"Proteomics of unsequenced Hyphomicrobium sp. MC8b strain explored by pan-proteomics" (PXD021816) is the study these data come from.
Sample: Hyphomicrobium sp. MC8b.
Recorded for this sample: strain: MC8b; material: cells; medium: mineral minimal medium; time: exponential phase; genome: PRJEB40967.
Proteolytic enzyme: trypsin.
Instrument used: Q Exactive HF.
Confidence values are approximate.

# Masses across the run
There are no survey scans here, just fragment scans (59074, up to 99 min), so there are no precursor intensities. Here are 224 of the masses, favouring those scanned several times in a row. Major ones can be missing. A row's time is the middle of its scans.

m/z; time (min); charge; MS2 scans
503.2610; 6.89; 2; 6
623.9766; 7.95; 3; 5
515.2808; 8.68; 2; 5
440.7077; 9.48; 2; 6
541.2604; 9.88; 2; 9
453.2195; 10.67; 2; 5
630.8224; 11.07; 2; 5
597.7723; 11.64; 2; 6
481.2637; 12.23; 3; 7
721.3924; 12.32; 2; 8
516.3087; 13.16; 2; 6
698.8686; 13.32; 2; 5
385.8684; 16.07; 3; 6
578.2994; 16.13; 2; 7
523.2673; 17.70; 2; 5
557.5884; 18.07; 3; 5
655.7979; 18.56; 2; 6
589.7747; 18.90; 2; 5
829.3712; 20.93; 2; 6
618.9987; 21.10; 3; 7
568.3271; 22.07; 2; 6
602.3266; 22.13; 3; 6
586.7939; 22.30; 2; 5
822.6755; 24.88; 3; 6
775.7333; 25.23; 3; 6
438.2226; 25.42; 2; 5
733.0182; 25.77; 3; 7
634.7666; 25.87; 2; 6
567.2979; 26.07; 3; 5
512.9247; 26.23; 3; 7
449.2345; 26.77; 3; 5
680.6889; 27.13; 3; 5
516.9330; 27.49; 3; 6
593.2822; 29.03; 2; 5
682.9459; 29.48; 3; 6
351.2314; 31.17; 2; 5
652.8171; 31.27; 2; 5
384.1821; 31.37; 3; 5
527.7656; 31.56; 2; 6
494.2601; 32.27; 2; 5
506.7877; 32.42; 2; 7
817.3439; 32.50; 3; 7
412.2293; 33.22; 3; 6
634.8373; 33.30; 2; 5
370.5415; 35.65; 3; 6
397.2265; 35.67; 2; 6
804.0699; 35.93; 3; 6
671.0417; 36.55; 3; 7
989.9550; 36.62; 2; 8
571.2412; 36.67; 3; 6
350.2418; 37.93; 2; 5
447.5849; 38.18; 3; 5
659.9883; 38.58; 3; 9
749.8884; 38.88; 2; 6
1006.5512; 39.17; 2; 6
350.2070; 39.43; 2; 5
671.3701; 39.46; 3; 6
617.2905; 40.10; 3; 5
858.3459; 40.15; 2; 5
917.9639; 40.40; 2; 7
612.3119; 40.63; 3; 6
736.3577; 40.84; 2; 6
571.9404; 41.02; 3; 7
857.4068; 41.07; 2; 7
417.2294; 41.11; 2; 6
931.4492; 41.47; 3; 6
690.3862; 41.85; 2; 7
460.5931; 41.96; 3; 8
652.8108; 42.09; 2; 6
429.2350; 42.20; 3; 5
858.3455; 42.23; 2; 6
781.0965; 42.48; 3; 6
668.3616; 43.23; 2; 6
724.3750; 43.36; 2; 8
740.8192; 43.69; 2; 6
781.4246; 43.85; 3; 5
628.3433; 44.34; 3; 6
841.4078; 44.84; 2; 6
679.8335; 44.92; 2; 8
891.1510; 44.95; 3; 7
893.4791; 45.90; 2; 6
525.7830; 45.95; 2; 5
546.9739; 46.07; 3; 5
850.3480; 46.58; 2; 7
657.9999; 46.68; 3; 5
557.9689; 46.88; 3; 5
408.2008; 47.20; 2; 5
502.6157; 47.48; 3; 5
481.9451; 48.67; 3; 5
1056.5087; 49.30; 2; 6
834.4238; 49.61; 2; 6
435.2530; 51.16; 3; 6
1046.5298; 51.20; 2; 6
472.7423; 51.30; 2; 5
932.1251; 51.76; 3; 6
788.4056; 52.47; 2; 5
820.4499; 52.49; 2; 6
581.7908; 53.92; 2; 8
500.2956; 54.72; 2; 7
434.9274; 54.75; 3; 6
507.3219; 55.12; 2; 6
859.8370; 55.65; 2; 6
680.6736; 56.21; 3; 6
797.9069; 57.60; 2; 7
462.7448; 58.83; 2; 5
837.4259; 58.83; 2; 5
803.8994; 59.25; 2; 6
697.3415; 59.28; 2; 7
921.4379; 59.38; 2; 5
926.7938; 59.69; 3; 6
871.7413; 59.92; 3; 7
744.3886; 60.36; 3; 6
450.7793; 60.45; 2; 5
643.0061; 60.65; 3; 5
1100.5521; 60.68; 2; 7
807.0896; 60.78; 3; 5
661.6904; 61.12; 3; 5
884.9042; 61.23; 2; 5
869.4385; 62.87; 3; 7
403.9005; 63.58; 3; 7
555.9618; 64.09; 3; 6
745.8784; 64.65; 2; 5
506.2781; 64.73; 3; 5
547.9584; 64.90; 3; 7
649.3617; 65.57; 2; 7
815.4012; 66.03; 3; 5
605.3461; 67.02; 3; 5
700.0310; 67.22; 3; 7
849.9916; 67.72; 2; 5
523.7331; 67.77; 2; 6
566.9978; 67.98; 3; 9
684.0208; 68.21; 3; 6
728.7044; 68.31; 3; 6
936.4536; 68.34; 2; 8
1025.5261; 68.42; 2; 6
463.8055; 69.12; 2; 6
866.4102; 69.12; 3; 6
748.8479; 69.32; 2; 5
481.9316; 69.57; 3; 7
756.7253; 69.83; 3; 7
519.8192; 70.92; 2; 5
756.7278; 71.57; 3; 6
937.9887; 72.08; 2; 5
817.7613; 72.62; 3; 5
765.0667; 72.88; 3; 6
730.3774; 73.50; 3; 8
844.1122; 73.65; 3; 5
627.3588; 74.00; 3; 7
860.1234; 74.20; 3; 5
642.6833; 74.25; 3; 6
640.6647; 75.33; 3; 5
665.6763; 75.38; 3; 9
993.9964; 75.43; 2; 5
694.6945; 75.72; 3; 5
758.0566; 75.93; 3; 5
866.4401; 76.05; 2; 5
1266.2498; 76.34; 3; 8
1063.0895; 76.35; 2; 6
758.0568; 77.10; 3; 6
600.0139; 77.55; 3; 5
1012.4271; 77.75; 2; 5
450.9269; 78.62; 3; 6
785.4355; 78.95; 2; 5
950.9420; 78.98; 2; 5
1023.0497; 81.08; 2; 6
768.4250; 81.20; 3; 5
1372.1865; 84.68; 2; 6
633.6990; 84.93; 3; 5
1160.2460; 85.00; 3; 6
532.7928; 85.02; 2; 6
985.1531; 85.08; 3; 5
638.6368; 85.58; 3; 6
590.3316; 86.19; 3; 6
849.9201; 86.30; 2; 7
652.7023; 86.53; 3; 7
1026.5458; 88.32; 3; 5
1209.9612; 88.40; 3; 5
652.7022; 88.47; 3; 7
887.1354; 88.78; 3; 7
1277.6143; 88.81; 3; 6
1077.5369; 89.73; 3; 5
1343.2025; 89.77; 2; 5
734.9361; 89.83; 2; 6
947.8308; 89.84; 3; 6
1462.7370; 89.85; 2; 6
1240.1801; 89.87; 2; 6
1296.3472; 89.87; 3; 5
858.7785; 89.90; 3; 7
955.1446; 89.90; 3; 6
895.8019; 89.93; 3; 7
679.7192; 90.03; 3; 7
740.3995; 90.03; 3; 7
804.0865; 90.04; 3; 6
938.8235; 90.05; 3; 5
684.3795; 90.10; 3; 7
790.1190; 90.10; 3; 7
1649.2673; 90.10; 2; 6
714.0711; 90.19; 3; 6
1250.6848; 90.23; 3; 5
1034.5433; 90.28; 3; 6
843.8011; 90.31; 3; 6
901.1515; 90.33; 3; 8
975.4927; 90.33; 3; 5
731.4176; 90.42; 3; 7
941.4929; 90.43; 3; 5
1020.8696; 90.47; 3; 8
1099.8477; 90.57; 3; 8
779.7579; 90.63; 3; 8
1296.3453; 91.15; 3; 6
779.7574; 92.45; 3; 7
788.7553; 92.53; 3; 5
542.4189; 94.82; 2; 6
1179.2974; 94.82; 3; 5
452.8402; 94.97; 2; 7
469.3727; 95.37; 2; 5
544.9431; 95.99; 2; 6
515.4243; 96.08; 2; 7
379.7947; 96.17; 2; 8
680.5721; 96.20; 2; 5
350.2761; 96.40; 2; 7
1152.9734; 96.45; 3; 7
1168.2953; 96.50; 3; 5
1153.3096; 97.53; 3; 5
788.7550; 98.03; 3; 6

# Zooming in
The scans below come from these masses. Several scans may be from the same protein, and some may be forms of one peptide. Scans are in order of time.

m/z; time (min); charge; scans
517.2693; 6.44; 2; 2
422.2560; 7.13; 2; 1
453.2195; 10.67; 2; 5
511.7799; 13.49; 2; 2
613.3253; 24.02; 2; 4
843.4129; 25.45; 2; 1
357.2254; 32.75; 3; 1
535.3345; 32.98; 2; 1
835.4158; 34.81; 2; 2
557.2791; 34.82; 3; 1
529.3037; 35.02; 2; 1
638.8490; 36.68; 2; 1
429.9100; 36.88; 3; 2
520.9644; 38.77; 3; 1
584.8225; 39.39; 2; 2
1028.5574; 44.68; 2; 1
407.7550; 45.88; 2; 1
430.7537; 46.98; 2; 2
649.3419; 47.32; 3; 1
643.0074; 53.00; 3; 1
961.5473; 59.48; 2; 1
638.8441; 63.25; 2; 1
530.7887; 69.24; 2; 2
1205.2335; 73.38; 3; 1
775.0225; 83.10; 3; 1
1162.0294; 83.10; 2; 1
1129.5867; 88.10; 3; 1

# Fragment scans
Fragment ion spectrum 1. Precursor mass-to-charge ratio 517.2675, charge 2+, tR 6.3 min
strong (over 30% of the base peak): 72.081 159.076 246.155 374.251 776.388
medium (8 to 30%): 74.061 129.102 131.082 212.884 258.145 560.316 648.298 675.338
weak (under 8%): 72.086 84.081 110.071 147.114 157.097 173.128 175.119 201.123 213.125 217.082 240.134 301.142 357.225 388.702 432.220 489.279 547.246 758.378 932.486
Annotated peaks:
Imm-V	72.081
y(3)	374.251
y(7)	776.388
b(2)	159.076
y(5)	560.316
y(1)-H2O	129.102
y(6)	675.338
Imm-T	74.061
b(3)	258.145
a(2)	131.082
internal VT	201.123
y(4)	489.279
internal TD	217.082
Imm-K-NH3	84.081
b(3)-H2O	240.134
internal VT-CO	173.128
y(3)-NH3	357.225
y(7)^2	388.702
y(1)	147.114
y(7)-H2O	758.378
Hits:
1. ASVTDADARK (prob. 0.99)
From: Parvulin-like PPIase (HYPDE_39098, N0B7A6, Hyphomicrobium denitrificans)

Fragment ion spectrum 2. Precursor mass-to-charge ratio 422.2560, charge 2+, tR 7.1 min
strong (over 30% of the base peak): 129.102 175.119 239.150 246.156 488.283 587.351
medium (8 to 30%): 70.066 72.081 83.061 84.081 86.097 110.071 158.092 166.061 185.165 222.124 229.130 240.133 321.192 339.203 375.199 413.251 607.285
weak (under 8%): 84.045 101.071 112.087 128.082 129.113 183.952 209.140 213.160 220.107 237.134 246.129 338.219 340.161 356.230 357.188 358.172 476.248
Annotated peaks:
y(2)	246.156
y(5)	587.351
y(4)	488.283
b(2)-H2O	239.150
y(1)	175.119
b(2)-NH3	240.133
Imm-K-NH3	84.081
y(3)	375.199
b(3)-NH3	339.203
precursor-H2O^2	413.251
y(1)-NH3	158.092
Imm-V	72.081
Imm-L/I	86.097
y(2)-NH3	229.130
internal VL-CO	185.165
Imm-Q	101.071
Imm-R-NH3	112.087
Imm-E-H2O	84.045
Imm-R	129.113
b(3)-H2O	338.219
internal VL	213.160
y(3)-NH3	358.172
b(3)	356.230
y(3)-H2O	357.188
Hits:
1. KQVLEAR (prob. 0.99)

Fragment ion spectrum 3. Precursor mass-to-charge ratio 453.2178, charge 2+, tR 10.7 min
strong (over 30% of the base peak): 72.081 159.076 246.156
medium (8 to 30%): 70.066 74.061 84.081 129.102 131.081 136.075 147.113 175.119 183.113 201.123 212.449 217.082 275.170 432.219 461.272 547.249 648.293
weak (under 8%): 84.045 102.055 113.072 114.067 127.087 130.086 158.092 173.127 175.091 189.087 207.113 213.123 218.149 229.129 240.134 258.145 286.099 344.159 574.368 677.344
Compared with scan 1, the neutral mass is about 128.10 Da lighter. Shared peaks include scan 1's b(2) and b(3). Shifted by that mass: that scan's y(3) to 246.156 (y(2) here), y(5) to 432.219 (y(4) here), y(6) to 547.249 (y(5) here), y(7) to 648.293 (y(6) here).
Annotated peaks:
Imm-V	72.081
y(2)	246.156
b(2)	159.076
internal VT-H2O	183.113
internal VT	201.123
Imm-T	74.061
y(6)	648.293
y(1)	175.119
y(4)	432.219
a(2)	131.081
y(5)	547.249
internal TD	217.082
b(3)	258.145
internal TD-CO	189.087
y(1)-NH3	158.092
y(2)-NH3	229.129
internal VT-CO	173.127
b(3)-H2O	240.134
y(3)-NH3	344.159
Hits:
1. ASVTDADAR (prob. 0.85)
From: Parvulin-like PPIase (HYPDE_39098, N0B7A6, Hyphomicrobium denitrificans)

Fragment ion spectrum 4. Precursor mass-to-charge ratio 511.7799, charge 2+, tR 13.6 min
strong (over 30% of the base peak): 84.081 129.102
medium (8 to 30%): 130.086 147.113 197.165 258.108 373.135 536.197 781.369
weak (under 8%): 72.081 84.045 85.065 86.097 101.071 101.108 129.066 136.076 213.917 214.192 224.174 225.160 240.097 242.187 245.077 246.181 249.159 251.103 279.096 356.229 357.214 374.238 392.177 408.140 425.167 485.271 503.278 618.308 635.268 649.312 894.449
Annotated peaks: none
Hits: no confident match

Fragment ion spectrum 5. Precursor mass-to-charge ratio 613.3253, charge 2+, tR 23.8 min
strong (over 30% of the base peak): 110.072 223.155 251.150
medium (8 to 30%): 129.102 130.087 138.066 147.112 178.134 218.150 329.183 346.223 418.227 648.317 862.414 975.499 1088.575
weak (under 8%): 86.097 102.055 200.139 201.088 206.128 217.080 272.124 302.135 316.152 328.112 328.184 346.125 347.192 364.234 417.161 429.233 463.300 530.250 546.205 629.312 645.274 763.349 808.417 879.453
Annotated peaks:
a(2)	223.155
Imm-H	110.072
b(2)	251.150
y(9)	975.499
b(3)-H2O	346.223
y(2)	218.150
y(1)-H2O	129.102
y(1)	147.112
y(3)-H2O	329.183
y(1)-NH3	130.087
y(8)	862.414
y(10)	1088.575
Imm-L/I	86.097
b(3)	364.234
y(7)	763.349
y(3)	347.192
Imm-E	102.055
internal ATED	417.161
b(8)	879.453
internal EA	201.088
y(2)-H2O	200.139
b(4)	463.300
internal TED-H2O	328.112
internal TED	346.125
internal ATE	302.135
Hits:
1. HILVATEDEAK (prob. 0.99)
From: a variant or close relative of Parvulin-like PPIase (HYPDE_39098, N0B7A6, Hyphomicrobium denitrificans)

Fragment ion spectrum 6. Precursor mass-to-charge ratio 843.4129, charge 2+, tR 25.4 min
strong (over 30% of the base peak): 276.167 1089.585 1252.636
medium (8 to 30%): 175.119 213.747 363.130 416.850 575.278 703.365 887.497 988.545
Annotated peaks:
y(2)	276.167
y(11)	1252.636
y(10)	1089.585
y(5)	575.278
y(8)	887.497
y(6)	703.365
y(9)	988.545
y(1)	175.119
b(3)	363.130
Hits:
1. SM[+15.9949]QAYTTAIKPSDTR (prob. 0.99)

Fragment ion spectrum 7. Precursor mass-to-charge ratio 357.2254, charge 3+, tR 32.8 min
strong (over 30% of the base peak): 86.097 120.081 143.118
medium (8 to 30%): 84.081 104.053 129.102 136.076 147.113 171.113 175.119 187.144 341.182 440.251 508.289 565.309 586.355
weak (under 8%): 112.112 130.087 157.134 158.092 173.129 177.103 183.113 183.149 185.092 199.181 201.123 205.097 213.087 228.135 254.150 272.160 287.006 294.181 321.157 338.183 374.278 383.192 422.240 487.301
Annotated peaks:
Imm-L/I	86.097
a(2)	143.118
y(1)-H2O	129.102
b(2)	171.113
Imm-K-NH3	84.081
y(5)	586.355
y(1)	147.113
internal PDKV	440.251
internal PDK	341.182
y(1)-NH3	130.087
y(3)	374.278
internal AVT-H2O	254.150
internal AVT	272.160
Hits:
1. VAVTLPDKVK (prob. 0.90)

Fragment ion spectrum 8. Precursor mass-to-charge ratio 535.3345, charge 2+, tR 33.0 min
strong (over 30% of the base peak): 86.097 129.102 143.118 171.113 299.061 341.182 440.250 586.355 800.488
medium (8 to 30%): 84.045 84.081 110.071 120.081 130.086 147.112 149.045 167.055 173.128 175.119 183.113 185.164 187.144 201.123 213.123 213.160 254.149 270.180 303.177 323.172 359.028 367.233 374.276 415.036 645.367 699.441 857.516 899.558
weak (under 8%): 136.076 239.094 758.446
The same neutral mass as scan 7, at another charge and at about the same time. Shared peaks include that scan's b(2), y(1), y(3) and y(5).
Annotated peaks:
Imm-L/I	86.097
b(2)	171.113
y(5)	586.355
a(2)	143.118
y(1)-H2O	129.102
internal PDK	341.182
internal PDKV	440.250
y(7)	800.488
Imm-K-NH3	84.081
y(6)	699.441
y(1)	147.112
internal VT	201.123
y(8)	899.558
y(1)-NH3	130.086
internal VT-H2O	183.113
internal VT-CO	173.128
y(3)	374.276
b(3)	270.180
Hits:
1. VAVTLPDKVK (prob. 0.99)

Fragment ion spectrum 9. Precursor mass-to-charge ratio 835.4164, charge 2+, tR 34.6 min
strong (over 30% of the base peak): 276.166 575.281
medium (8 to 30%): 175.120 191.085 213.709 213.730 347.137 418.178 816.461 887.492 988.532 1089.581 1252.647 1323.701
Compared with scan 6, this peptide measures about 15.99 Da lighter. Recurring here: scan 6's y(1), y(2), y(5), y(8), y(9), y(10) and y(11). Shifted by that mass: scan 6's b(3) to 347.137.
Annotated peaks:
y(2)	276.166
y(5)	575.281
y(11)	1252.647
y(10)	1089.581
y(12)	1323.701
b(3)	347.137
b(4)	418.178
y(9)	988.532
y(7)	816.461
y(8)	887.492
a(2)	191.085
y(1)	175.120
Hits:
1. SMQAYTTAIKPSDTR (prob. 0.99)

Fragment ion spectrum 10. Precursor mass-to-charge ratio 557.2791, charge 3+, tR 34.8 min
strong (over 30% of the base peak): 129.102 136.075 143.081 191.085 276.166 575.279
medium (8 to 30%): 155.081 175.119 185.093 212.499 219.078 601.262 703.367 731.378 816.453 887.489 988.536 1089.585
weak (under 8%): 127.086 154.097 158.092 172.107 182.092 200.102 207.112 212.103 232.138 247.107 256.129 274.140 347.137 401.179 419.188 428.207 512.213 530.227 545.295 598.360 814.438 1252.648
The same neutral mass as scan 9, at another charge and at about the same time. Recurring here: scan 9's y(1), y(2), y(5), y(7), y(8), y(9), y(10) and y(11).
Annotated peaks:
y(2)	276.166
y(5)	575.279
a(2)	191.085
Imm-Y	136.075
y(7)	816.453
y(6)	703.367
y(8)	887.489
y(10)	1089.585
y(9)	988.536
y(1)	175.119
b(2)	219.078
internal PS	185.093
y(11)	1252.648
internal QA-CO	172.107
b(3)	347.137
internal TTA	274.140
internal TTA-H2O	256.129
y(1)-NH3	158.092
y(10)^2	545.295
internal QA	200.102
Hits:
1. SMQAYTTAIKPSDTR (prob. 0.99)

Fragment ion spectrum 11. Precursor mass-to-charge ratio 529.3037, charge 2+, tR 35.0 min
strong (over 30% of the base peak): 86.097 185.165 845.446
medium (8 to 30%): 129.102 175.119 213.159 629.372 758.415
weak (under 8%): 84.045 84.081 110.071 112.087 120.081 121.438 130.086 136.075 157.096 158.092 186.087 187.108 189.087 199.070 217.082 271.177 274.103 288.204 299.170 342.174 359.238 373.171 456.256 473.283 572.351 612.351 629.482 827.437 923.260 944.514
Annotated peaks:
Imm-L/I	86.097
a(2)	185.165
y(8)	845.446
y(6)	629.372
y(1)	175.119
b(2)	213.159
internal GV-CO	129.102
y(7)	758.415
y(4)	473.283
internal SE	217.082
y(9)	944.514
internal SE-CO	189.087
internal SEG	274.103
y(4)-NH3	456.256
y(3)	359.238
y(2)-NH3	271.177
y(8)-H2O	827.437
y(5)	572.351
y(2)	288.204
y(1)-NH3	158.092
Imm-R-NH3	112.087
internal NAL	299.170
internal GVNA	342.174
y(6)-NH3	612.351
internal VS	187.108
internal NA	186.087
Imm-E-H2O	84.045
internal SE-H2O	199.070
internal VSEG	373.171
internal GV	157.096
Hits:
1. IVSEGVNALR (prob. 0.99)
From: Fe-S cluster assembly ATP-binding protein (SAMN04488557_0945, A0A1I7N0J2, Hyphomicrobium facile)

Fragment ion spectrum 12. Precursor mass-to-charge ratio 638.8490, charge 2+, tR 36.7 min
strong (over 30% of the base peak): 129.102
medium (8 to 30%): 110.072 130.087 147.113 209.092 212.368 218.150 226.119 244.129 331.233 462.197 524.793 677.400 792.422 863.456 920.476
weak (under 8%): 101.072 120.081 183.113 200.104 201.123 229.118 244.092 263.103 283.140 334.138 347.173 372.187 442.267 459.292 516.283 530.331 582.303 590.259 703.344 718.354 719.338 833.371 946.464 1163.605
Annotated peaks:
y(1)-H2O	129.102
y(9)	920.476
y(1)	147.113
y(2)	218.150
internal DK	244.129
y(6)	677.400
y(1)-NH3	130.087
y(3)	331.233
y(7)	792.422
y(8)	863.456
y(10)^2	524.793
internal DFAQ	462.197
Imm-F	120.081
Imm-Q	101.072
internal ADF	334.138
internal FAQ	347.173
a(2)	201.123
y(5)	530.331
b(9)	946.464
b(2)	229.118
y(4)-NH3	442.267
internal DKGA	372.187
y(10)-NH3^2	516.283
y(4)	459.292
y(11)^2	582.303
internal AQ	200.104
internal DF	263.103
internal GAD	244.092
y(11)	1163.605
Hits:
1. LDKGADFAQLAK (prob. 0.99)
From: Parvulin-like PPIase (HYPDE_39098, N0B7A6, Hyphomicrobium denitrificans)

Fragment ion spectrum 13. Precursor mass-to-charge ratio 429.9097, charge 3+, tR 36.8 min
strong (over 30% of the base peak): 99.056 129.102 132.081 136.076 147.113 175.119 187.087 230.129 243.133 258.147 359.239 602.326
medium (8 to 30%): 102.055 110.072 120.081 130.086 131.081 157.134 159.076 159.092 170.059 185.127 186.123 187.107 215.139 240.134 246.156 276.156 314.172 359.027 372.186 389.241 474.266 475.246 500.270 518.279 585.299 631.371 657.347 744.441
Annotated peaks:
y(1)-H2O	129.102
y(1)	147.113
y(2)-H2O	258.147
y(3)	389.241
y(1)-NH3	130.086
y(2)	276.156
y(4)	518.279
Imm-E	102.055
y(5)	631.371
y(4)-H2O	500.270
b(2)	159.076
internal ELA	314.172
a(2)	131.081
b(7)	657.347
internal GGKE	372.186
Hits:
1. TGGKELALELEK (prob. 0.99)
From: Fe-S cluster assembly ATP-binding protein (SAMN04488557_0945, A0A1I7N0J2, Hyphomicrobium facile)

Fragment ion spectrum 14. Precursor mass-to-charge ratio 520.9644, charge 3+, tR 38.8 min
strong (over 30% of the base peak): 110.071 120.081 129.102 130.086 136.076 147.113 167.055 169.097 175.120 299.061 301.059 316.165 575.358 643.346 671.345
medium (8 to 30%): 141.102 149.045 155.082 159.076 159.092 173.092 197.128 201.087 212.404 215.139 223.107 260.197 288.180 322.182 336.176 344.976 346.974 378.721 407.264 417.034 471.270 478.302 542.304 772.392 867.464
Annotated peaks:
y(1)-H2O	129.102
internal PAF	316.165
b(6)	671.345
y(5)	575.358
Imm-F	120.081
y(1)-NH3	130.086
y(1)	147.113
y(3)	407.264
y(2)	260.197
b(5)	542.304
y(5)^2	288.180
y(4)	478.302
b(6)^2	336.176
b(8)-H2O	867.464
b(4)	471.270
Hits:
1. KRGEAELTTPAFLK (prob. 0.99)
From: Fe-S cluster assembly ATP-binding protein (SAMN04488557_0945, A0A1I7N0J2, Hyphomicrobium facile)

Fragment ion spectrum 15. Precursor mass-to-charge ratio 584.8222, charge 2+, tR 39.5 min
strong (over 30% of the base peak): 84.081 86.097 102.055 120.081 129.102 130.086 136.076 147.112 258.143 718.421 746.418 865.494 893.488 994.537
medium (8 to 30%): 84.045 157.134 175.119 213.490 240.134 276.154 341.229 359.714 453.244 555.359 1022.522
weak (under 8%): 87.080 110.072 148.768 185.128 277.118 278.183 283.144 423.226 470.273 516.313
Annotated peaks:
Imm-F	120.081
y(1)-H2O	129.102
y(1)-NH3	130.086
b(6)	746.418
Imm-K-NH3	84.081
y(1)	147.112
a(7)	865.494
a(8)	994.537
y(2)-H2O	258.143
b(7)	893.488
Imm-L/I	86.097
a(6)	718.421
Imm-Y	136.076
Imm-E	102.055
b(8)	1022.522
Imm-E-H2O	84.045
y(2)	276.154
b(3)	341.229
a(2)	157.134
b(4)-NH3	453.244
b(2)	185.128
b(4)	470.273
internal FE	277.118
y(3)	423.226
Hits:
1. ALRELYFEK (prob. 0.99)
From: Parvulin-like PPIase (HYPDE_39098, N0B7A6, Hyphomicrobium denitrificans)

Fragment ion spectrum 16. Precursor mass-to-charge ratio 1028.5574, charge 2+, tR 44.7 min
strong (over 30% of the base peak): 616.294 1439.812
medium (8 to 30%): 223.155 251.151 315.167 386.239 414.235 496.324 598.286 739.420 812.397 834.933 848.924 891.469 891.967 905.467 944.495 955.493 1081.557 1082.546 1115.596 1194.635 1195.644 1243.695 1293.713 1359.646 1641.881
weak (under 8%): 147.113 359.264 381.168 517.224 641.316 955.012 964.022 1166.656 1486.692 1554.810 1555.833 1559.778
Annotated peaks:
b(6)	616.294
y(12)	1439.812
b(16)^2	905.467
b(15)^2	848.924
y(4)	496.324
internal HL	251.151
a(4)	386.239
y(9)	1115.596
b(4)	414.235
y(10)	1243.695
y(14)	1641.881
b(3)	315.167
b(6)-H2O	598.286
y(6)	739.420
internal HL-CO	223.155
y(17)-NH3^2	955.493
b(14)	1559.778
y(3)	359.264
internal GWH	381.168
b(17)^2	955.012
y(17)^2	964.022
y(1)	147.113
Hits:
1. KGEVSDPVKTQFGWHLVK isolated at M+1 (prob. 0.99)
From: Parvulin-like PPIase (HYPDE_39098, N0B7A6, Hyphomicrobium denitrificans)

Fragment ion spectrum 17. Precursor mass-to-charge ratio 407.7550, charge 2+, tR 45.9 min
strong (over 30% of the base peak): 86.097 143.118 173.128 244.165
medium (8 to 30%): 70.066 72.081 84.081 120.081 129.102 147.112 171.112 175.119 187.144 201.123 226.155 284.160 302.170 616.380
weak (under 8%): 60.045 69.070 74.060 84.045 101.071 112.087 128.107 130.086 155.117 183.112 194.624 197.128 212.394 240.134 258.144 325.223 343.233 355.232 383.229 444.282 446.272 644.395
Annotated peaks:
a(2)	143.118
Imm-L/I	86.097
y(2)	244.165
internal LS-CO	173.128
internal SLT-H2O	284.160
b(2)	171.112
Imm-P	70.066
internal LS	201.123
y(1)-H2O	129.102
internal SLT	302.170
y(1)	147.112
y(2)-H2O	226.155
Imm-V	72.081
Imm-K-NH3	84.081
y(6)	644.395
Imm-T	74.060
b(3)	258.144
y(3)	343.233
y(4)	444.282
b(3)-H2O	240.134
y(1)-NH3	130.086
y(3)-H2O	325.223
Imm-S	60.045
internal LS-H2O	183.112
internal VP	197.128
Hits:
1. GLSLTVPK (prob. 0.99)
From: Fe-S cluster assembly ATP-binding protein (SAMN04488557_0945, A0A1I7N0J2, Hyphomicrobium facile)

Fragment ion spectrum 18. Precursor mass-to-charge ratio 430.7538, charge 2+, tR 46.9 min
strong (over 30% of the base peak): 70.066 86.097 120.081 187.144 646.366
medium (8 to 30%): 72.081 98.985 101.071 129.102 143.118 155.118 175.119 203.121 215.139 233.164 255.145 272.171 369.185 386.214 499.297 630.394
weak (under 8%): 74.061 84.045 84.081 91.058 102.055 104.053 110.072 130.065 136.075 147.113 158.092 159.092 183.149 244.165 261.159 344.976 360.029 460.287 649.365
Annotated peaks:
a(2)	187.144
Imm-L/I	86.097
y(5)	646.366
Imm-P	70.066
Imm-F	120.081
Imm-V	72.081
y(2)-NH3	255.145
y(1)	175.119
b(2)	215.139
Imm-Q	101.071
y(2)	272.171
a(1)	74.061
Imm-Q-NH3	84.045
y(1)-NH3	158.092
Hits:
1. TIVFQPR (prob. 0.25)

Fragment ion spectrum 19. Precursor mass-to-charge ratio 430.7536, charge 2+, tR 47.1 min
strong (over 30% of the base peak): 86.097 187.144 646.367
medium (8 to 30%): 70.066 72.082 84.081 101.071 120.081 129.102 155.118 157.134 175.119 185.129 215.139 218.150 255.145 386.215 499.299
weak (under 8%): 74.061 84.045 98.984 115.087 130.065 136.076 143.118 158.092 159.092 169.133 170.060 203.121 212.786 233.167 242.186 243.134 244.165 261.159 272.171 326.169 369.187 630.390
Annotated peaks: none
Hits: unassigned

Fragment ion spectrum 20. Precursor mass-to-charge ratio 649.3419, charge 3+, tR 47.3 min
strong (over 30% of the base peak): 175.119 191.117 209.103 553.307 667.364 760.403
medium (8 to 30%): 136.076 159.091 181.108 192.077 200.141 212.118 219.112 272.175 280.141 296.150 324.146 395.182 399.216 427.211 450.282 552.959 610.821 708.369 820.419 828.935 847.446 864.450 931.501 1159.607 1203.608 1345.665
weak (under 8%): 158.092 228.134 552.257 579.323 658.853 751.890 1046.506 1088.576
Annotated peaks:
y(11)^2	760.403
y(1)	175.119
y(8)^2	553.307
y(10)^2	667.364
internal AH	209.103
a(2)	191.117
b(2)	219.112
Imm-W	159.091
internal AH-CO	181.108
internal HW	324.146
internal HW-CO	296.150
y(12)^2	828.935
a(4)	399.216
y(3)	450.282
y(12)^3	552.959
y(9)^2	610.821
internal VQ-CO	200.141
b(4)	427.211
internal AAH	280.141
internal AHW	395.182
y(9)-NH3	1203.608
y(13)^2	864.450
y(5)	708.369
y(12)-NH3^2	820.419
y(1)-NH3	158.092
y(4)	579.323
y(8)-NH3	1088.576
internal HWLD	552.257
y(10)-NH3^2	658.853
y(11)-NH3^2	751.890
internal VQ	228.134
Hits:
1. FAAHWLDVQR[+14.0157]EEFKR (prob. 0.70)
2. FAAHWLDVQRE[+14.0157]EFKR (prob. 0.15)
The doubt is over which residue is modified.

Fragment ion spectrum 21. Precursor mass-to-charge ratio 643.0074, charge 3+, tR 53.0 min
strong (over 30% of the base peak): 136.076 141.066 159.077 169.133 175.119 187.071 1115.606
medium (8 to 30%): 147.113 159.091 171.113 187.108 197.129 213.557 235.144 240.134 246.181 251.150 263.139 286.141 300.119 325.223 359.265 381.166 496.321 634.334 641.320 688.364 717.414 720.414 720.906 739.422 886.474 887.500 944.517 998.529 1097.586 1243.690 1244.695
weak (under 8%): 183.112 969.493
Annotated peaks:
b(2)	187.071
a(2)	159.077
y(9)	1115.606
y(1)	147.113
y(3)	359.265
y(6)	739.422
internal GWH	381.166
y(4)	496.321
internal SDP	300.119
internal PVK	325.223
y(9)-H2O	1097.586
y(2)	246.181
Imm-W	159.091
y(10)	1243.690
b(3)	286.141
y(12)^2	720.414
Hits:
1. GEVSDPVKTQFGWHLVK (prob. 0.99)
From: Parvulin-like PPIase (HYPDE_39098, N0B7A6, Hyphomicrobium denitrificans)

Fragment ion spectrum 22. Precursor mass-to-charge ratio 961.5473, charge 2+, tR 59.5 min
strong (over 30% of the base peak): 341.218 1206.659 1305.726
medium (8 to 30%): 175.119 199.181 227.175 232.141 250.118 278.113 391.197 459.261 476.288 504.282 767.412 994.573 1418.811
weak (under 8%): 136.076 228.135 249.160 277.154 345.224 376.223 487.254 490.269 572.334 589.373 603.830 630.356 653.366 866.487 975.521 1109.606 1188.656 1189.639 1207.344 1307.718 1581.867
Annotated peaks:
y(11)	1206.659
y(12)	1305.726
b(3)	341.218
y(2)	232.141
internal LNY	391.197
b(4)	504.282
a(4)	476.288
y(9)	994.573
internal NY-CO	250.118
y(13)	1418.811
b(2)	227.175
internal NY	278.113
a(2)	199.181
y(7)	767.412
y(1)	175.119
y(11)-H2O	1188.656
internal NYIV	490.269
y(11)^2	603.830
Imm-Y	136.076
y(11)-NH3	1189.639
internal YI	277.154
internal LN	228.135
b(4)-NH3	487.254
y(8)	866.487
y(12)^2	653.366
y(6)	630.356
internal YI-CO	249.160
y(14)	1581.867
y(10)	1109.606
internal YIV	376.223
Hits:
1. LLNYIVPDKVHVLADGR (prob. 0.99)
From: Fe-S cluster assembly ATP-binding protein (SAMN04488557_0945, A0A1I7N0J2, Hyphomicrobium facile)

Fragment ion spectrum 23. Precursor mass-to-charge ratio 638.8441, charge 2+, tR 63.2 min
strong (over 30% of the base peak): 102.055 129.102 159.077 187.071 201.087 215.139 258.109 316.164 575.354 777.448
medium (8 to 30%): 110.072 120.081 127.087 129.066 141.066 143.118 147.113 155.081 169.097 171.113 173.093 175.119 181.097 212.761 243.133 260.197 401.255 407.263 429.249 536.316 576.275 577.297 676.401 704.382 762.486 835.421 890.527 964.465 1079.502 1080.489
Against scan 14, this peptide measures about 284.20 Da lighter. The peaks in common include scan 14's y(1), y(2), y(3) and y(5). Shifted by that mass: scan 14's b(4) to 187.071 (b(2) here), b(5) to 258.109 (b(3) here).
Annotated peaks:
b(2)	187.071
y(5)	575.354
internal EA	201.087
b(3)	258.109
internal LT	215.139
a(2)	159.077
Imm-E	102.055
y(1)-H2O	129.102
internal PAF	316.164
y(7)	777.448
internal EL	243.133
internal PA	169.097
Imm-F	120.081
internal EA-CO	173.093
y(1)	147.113
y(3)	407.263
y(6)	676.401
y(8)	890.527
internal PAFL	429.249
y(2)	260.197
Hits:
1. GEAELTTPAFLK (prob. 0.99)
From: Fe-S cluster assembly ATP-binding protein (SAMN04488557_0945, A0A1I7N0J2, Hyphomicrobium facile)

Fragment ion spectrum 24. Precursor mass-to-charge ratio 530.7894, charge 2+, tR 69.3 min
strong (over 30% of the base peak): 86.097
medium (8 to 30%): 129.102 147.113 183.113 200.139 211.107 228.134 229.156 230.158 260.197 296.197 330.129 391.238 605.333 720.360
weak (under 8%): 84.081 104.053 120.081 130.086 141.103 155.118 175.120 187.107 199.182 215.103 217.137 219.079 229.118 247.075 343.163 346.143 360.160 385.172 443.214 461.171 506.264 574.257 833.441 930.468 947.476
Annotated peaks:
Imm-L/I	86.097
b(2)	228.134
internal N[+0.9840]VD	330.129
b(2)-NH3	211.107
y(1)	147.113
a(2)	200.139
y(6)	720.360
y(3)	391.238
y(1)-H2O	129.102
y(2)	260.197
y(5)	605.333
y(7)	833.441
y(1)-NH3	130.086
Imm-M	104.053
y(4)	506.264
Imm-K-NH3	84.081
internal N[+0.9840]V-CO	187.107
internal DM	247.075
internal N[+0.9840]V	215.103
internal N[+0.9840]VDM	461.171
internal VDM	346.143
internal IN[+0.9840]VD	443.214
internal DML	360.160
internal IN[+0.9840]	229.118
y(8)-NH3	930.468
internal NIN[+0.9840]	343.163
internal DM-CO	219.079
Hits:
1. LNIN[+0.9840]VDMLK (prob. 0.99)
From: a variant or close relative of Fe-S cluster assembly ATP-binding protein (SAMN04488557_0945, A0A1I7N0J2, Hyphomicrobium facile)

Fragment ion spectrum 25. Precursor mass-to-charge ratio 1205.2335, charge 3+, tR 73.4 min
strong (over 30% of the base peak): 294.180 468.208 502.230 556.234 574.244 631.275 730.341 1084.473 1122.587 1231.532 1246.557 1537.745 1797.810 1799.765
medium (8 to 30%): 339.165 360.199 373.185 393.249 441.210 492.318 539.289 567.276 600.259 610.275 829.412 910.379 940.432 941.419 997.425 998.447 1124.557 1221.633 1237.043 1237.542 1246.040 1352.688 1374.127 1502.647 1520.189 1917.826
Annotated peaks:
y(9)	1122.587
b(5)-H2O	556.234
b(5)	574.244
y(2)	294.180
internal PQFEEV	730.341
y(13)	1537.745
internal PQFE	502.230
y(28)^2	1520.189
internal PQF	373.185
b(24)^2	1246.040
y(3)	393.249
y(14)-NH3^2	829.412
y(4)	492.318
b(24)-NH3^2	1237.542
y(10)	1221.633
b(24)-H2O^2	1237.043
internal PGSKDD	600.259
b(18)^2	941.419
b(4)-H2O	441.210
y(11)	1352.688
Hits:
1. ENSKDPGSKDDGGNLGYFGHGQMVPQFEEVVFK isolated at M+1 (prob. 0.85)

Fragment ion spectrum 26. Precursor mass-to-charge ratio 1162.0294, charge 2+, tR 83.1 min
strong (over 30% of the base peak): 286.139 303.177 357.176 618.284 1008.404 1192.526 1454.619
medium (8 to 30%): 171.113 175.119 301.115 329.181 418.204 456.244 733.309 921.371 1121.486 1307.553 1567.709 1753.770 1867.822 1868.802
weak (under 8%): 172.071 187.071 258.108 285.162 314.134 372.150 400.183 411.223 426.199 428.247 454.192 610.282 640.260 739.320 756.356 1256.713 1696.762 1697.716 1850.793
Annotated peaks:
y(2)	303.177
b(3)	286.139
y(13)	1454.619
b(4)	357.176
y(9)	1008.404
y(11)	1192.526
y(5)	618.284
y(12)	1307.553
y(14)	1567.709
y(10)	1121.486
y(17)	1867.822
y(16)	1753.770
b(2)	171.113
y(6)	733.309
y(1)	175.119
a(4)	329.181
y(3)	418.204
internal NGE	301.115
b(5)	456.244
internal DA	187.071
b(8)-NH3	739.320
a(5)	428.247
y(17)-NH3	1850.793
b(8)	756.356
internal DAVN	400.183
internal NG	172.071
b(7)-NH3	610.282
Hits:
1. AVDAVNGEIFDALAGM[+15.9949]DAEDQR (prob. 0.99)

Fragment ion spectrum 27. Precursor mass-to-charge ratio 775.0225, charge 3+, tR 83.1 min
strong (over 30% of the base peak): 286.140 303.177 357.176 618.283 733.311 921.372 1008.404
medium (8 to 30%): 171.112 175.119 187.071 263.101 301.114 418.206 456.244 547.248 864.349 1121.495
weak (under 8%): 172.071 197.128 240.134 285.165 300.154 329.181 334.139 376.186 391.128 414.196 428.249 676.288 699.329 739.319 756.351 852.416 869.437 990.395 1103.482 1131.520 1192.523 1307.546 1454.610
The same neutral mass as scan 26, in a different charge state and at about the same time. Recurring here: scan 26's y(3), y(5), y(6), y(9), y(10), y(11), y(12) and y(13).
Annotated peaks:
y(2)	303.177
y(9)	1008.404
y(5)	618.283
y(6)	733.311
b(3)	286.140
b(4)	357.176
b(2)	171.112
internal NGE	301.114
internal FD	263.101
y(1)	175.119
y(10)	1121.495
y(3)	418.206
internal DA	187.071
y(4)	547.248
b(5)	456.244
internal NGEI	414.196
b(8)-NH3	739.319
b(8)	756.351
a(4)	329.181
b(9)	869.437
internal IFD	376.186
internal NG	172.071
internal FDA	334.139
y(11)	1192.523
y(9)-H2O	990.395
b(9)-NH3	852.416
y(13)	1454.610
y(2)-H2O	285.165
y(12)	1307.546
internal GEI	300.154
a(5)	428.249
internal AGM[+15.9949]D	391.128
b(11)	1131.520
y(10)-H2O	1103.482
Hits:
1. AVDAVNGEIFDALAGM[+15.9949]DAEDQR (prob. 0.98)

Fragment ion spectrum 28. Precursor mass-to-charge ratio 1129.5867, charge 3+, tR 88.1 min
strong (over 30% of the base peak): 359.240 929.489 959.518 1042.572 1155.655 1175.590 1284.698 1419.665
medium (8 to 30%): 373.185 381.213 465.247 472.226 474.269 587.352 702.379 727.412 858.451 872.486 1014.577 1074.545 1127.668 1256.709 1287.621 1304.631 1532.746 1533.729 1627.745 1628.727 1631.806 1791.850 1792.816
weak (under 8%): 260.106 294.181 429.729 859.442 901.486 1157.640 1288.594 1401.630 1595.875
Annotated peaks:
b(11)	1284.698
b(9)	1042.572
y(9)	959.518
b(8)	929.489
y(13)	1419.665
b(10)	1155.655
y(11)	1175.590
y(3)	359.240
y(14)	1532.746
y(5)	587.352
y(12)	1304.631
y(10)	1074.545
y(4)	474.269
y(6)	702.379
y(8)	872.486
b(6)	727.412
a(11)	1256.709
a(10)	1127.668
b(7)	858.451
a(9)	1014.577
y(16)	1791.850
y(15)	1631.806
b(8)^2	465.247
b(3)	373.185
internal PTLC[+57.0215]	472.226
b(14)	1595.875
b(7)^2	429.729
y(5)^2	294.181
internal QM	260.106
Hits:
1. RSEILQMALLEPTLC[+57.0215]VLDETDSGLDIDALR (prob. 0.90)
From: a variant or close relative of Fe-S cluster assembly ATP-binding protein (SAMN04488557_0945, A0A1I7N0J2, Hyphomicrobium facile)

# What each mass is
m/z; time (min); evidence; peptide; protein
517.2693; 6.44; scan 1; ASVTDADARK; Parvulin-like PPIase (N0B7A6)
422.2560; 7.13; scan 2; KQVLEAR; -
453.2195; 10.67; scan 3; ASVTDADAR; Parvulin-like PPIase (N0B7A6)
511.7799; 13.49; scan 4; unknown; -
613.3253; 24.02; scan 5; HILVATEDEAK; a variant or close relative of Parvulin-like PPIase (N0B7A6)
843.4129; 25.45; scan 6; SM[+15.9949]QAYTTAIKPSDTR; -
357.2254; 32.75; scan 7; VAVTLPDKVK; -
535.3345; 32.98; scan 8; VAVTLPDKVK; -
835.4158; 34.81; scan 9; SMQAYTTAIKPSDTR; -
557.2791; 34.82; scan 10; SMQAYTTAIKPSDTR; -
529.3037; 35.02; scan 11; IVSEGVNALR; Fe-S cluster assembly ATP-binding protein (A0A1I7N0J2)
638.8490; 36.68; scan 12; LDKGADFAQLAK; Parvulin-like PPIase (N0B7A6)
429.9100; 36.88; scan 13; TGGKELALELEK; Fe-S cluster assembly ATP-binding protein (A0A1I7N0J2)
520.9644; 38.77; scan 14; KRGEAELTTPAFLK; Fe-S cluster assembly ATP-binding protein (A0A1I7N0J2)
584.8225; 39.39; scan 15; ALRELYFEK; Parvulin-like PPIase (N0B7A6)
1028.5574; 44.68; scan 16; KGEVSDPVKTQFGWHLVK isolated at M+1; Parvulin-like PPIase (N0B7A6)
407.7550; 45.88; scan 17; GLSLTVPK; Fe-S cluster assembly ATP-binding protein (A0A1I7N0J2)
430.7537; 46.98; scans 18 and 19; TIVFQPR (only a guess); -
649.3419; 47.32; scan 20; FAAHWLDVQR[+14.0157]EEFKR (site uncertain); -
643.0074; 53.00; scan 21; GEVSDPVKTQFGWHLVK; Parvulin-like PPIase (N0B7A6)
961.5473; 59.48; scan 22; LLNYIVPDKVHVLADGR; Fe-S cluster assembly ATP-binding protein (A0A1I7N0J2)
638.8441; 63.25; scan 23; GEAELTTPAFLK; Fe-S cluster assembly ATP-binding protein (A0A1I7N0J2)
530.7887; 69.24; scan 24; LNIN[+0.9840]VDMLK; a variant or close relative of Fe-S cluster assembly ATP-binding protein (A0A1I7N0J2)
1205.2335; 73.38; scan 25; ENSKDPGSKDDGGNLGYFGHGQMVPQFEEVVFK isolated at M+1; -
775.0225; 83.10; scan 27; AVDAVNGEIFDALAGM[+15.9949]DAEDQR; -
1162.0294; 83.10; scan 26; AVDAVNGEIFDALAGM[+15.9949]DAEDQR; -
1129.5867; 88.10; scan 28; RSEILQMALLEPTLC[+57.0215]VLDETDSGLDIDALR; a variant or close relative of Fe-S cluster assembly ATP-binding protein (A0A1I7N0J2)

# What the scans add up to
- Scans 1, 3, 5, 12, 15, 16 and 21: 7 peptides of Parvulin-like PPIase (HYPDE_39098, N0B7A6, Hyphomicrobium denitrificans) or of its close relatives.
- Scans 11, 13, 14, 17, 22, 23, 24 and 28: 8 peptides of Fe-S cluster assembly ATP-binding protein (SAMN04488557_0945, A0A1I7N0J2, Hyphomicrobium facile) or of its close relatives.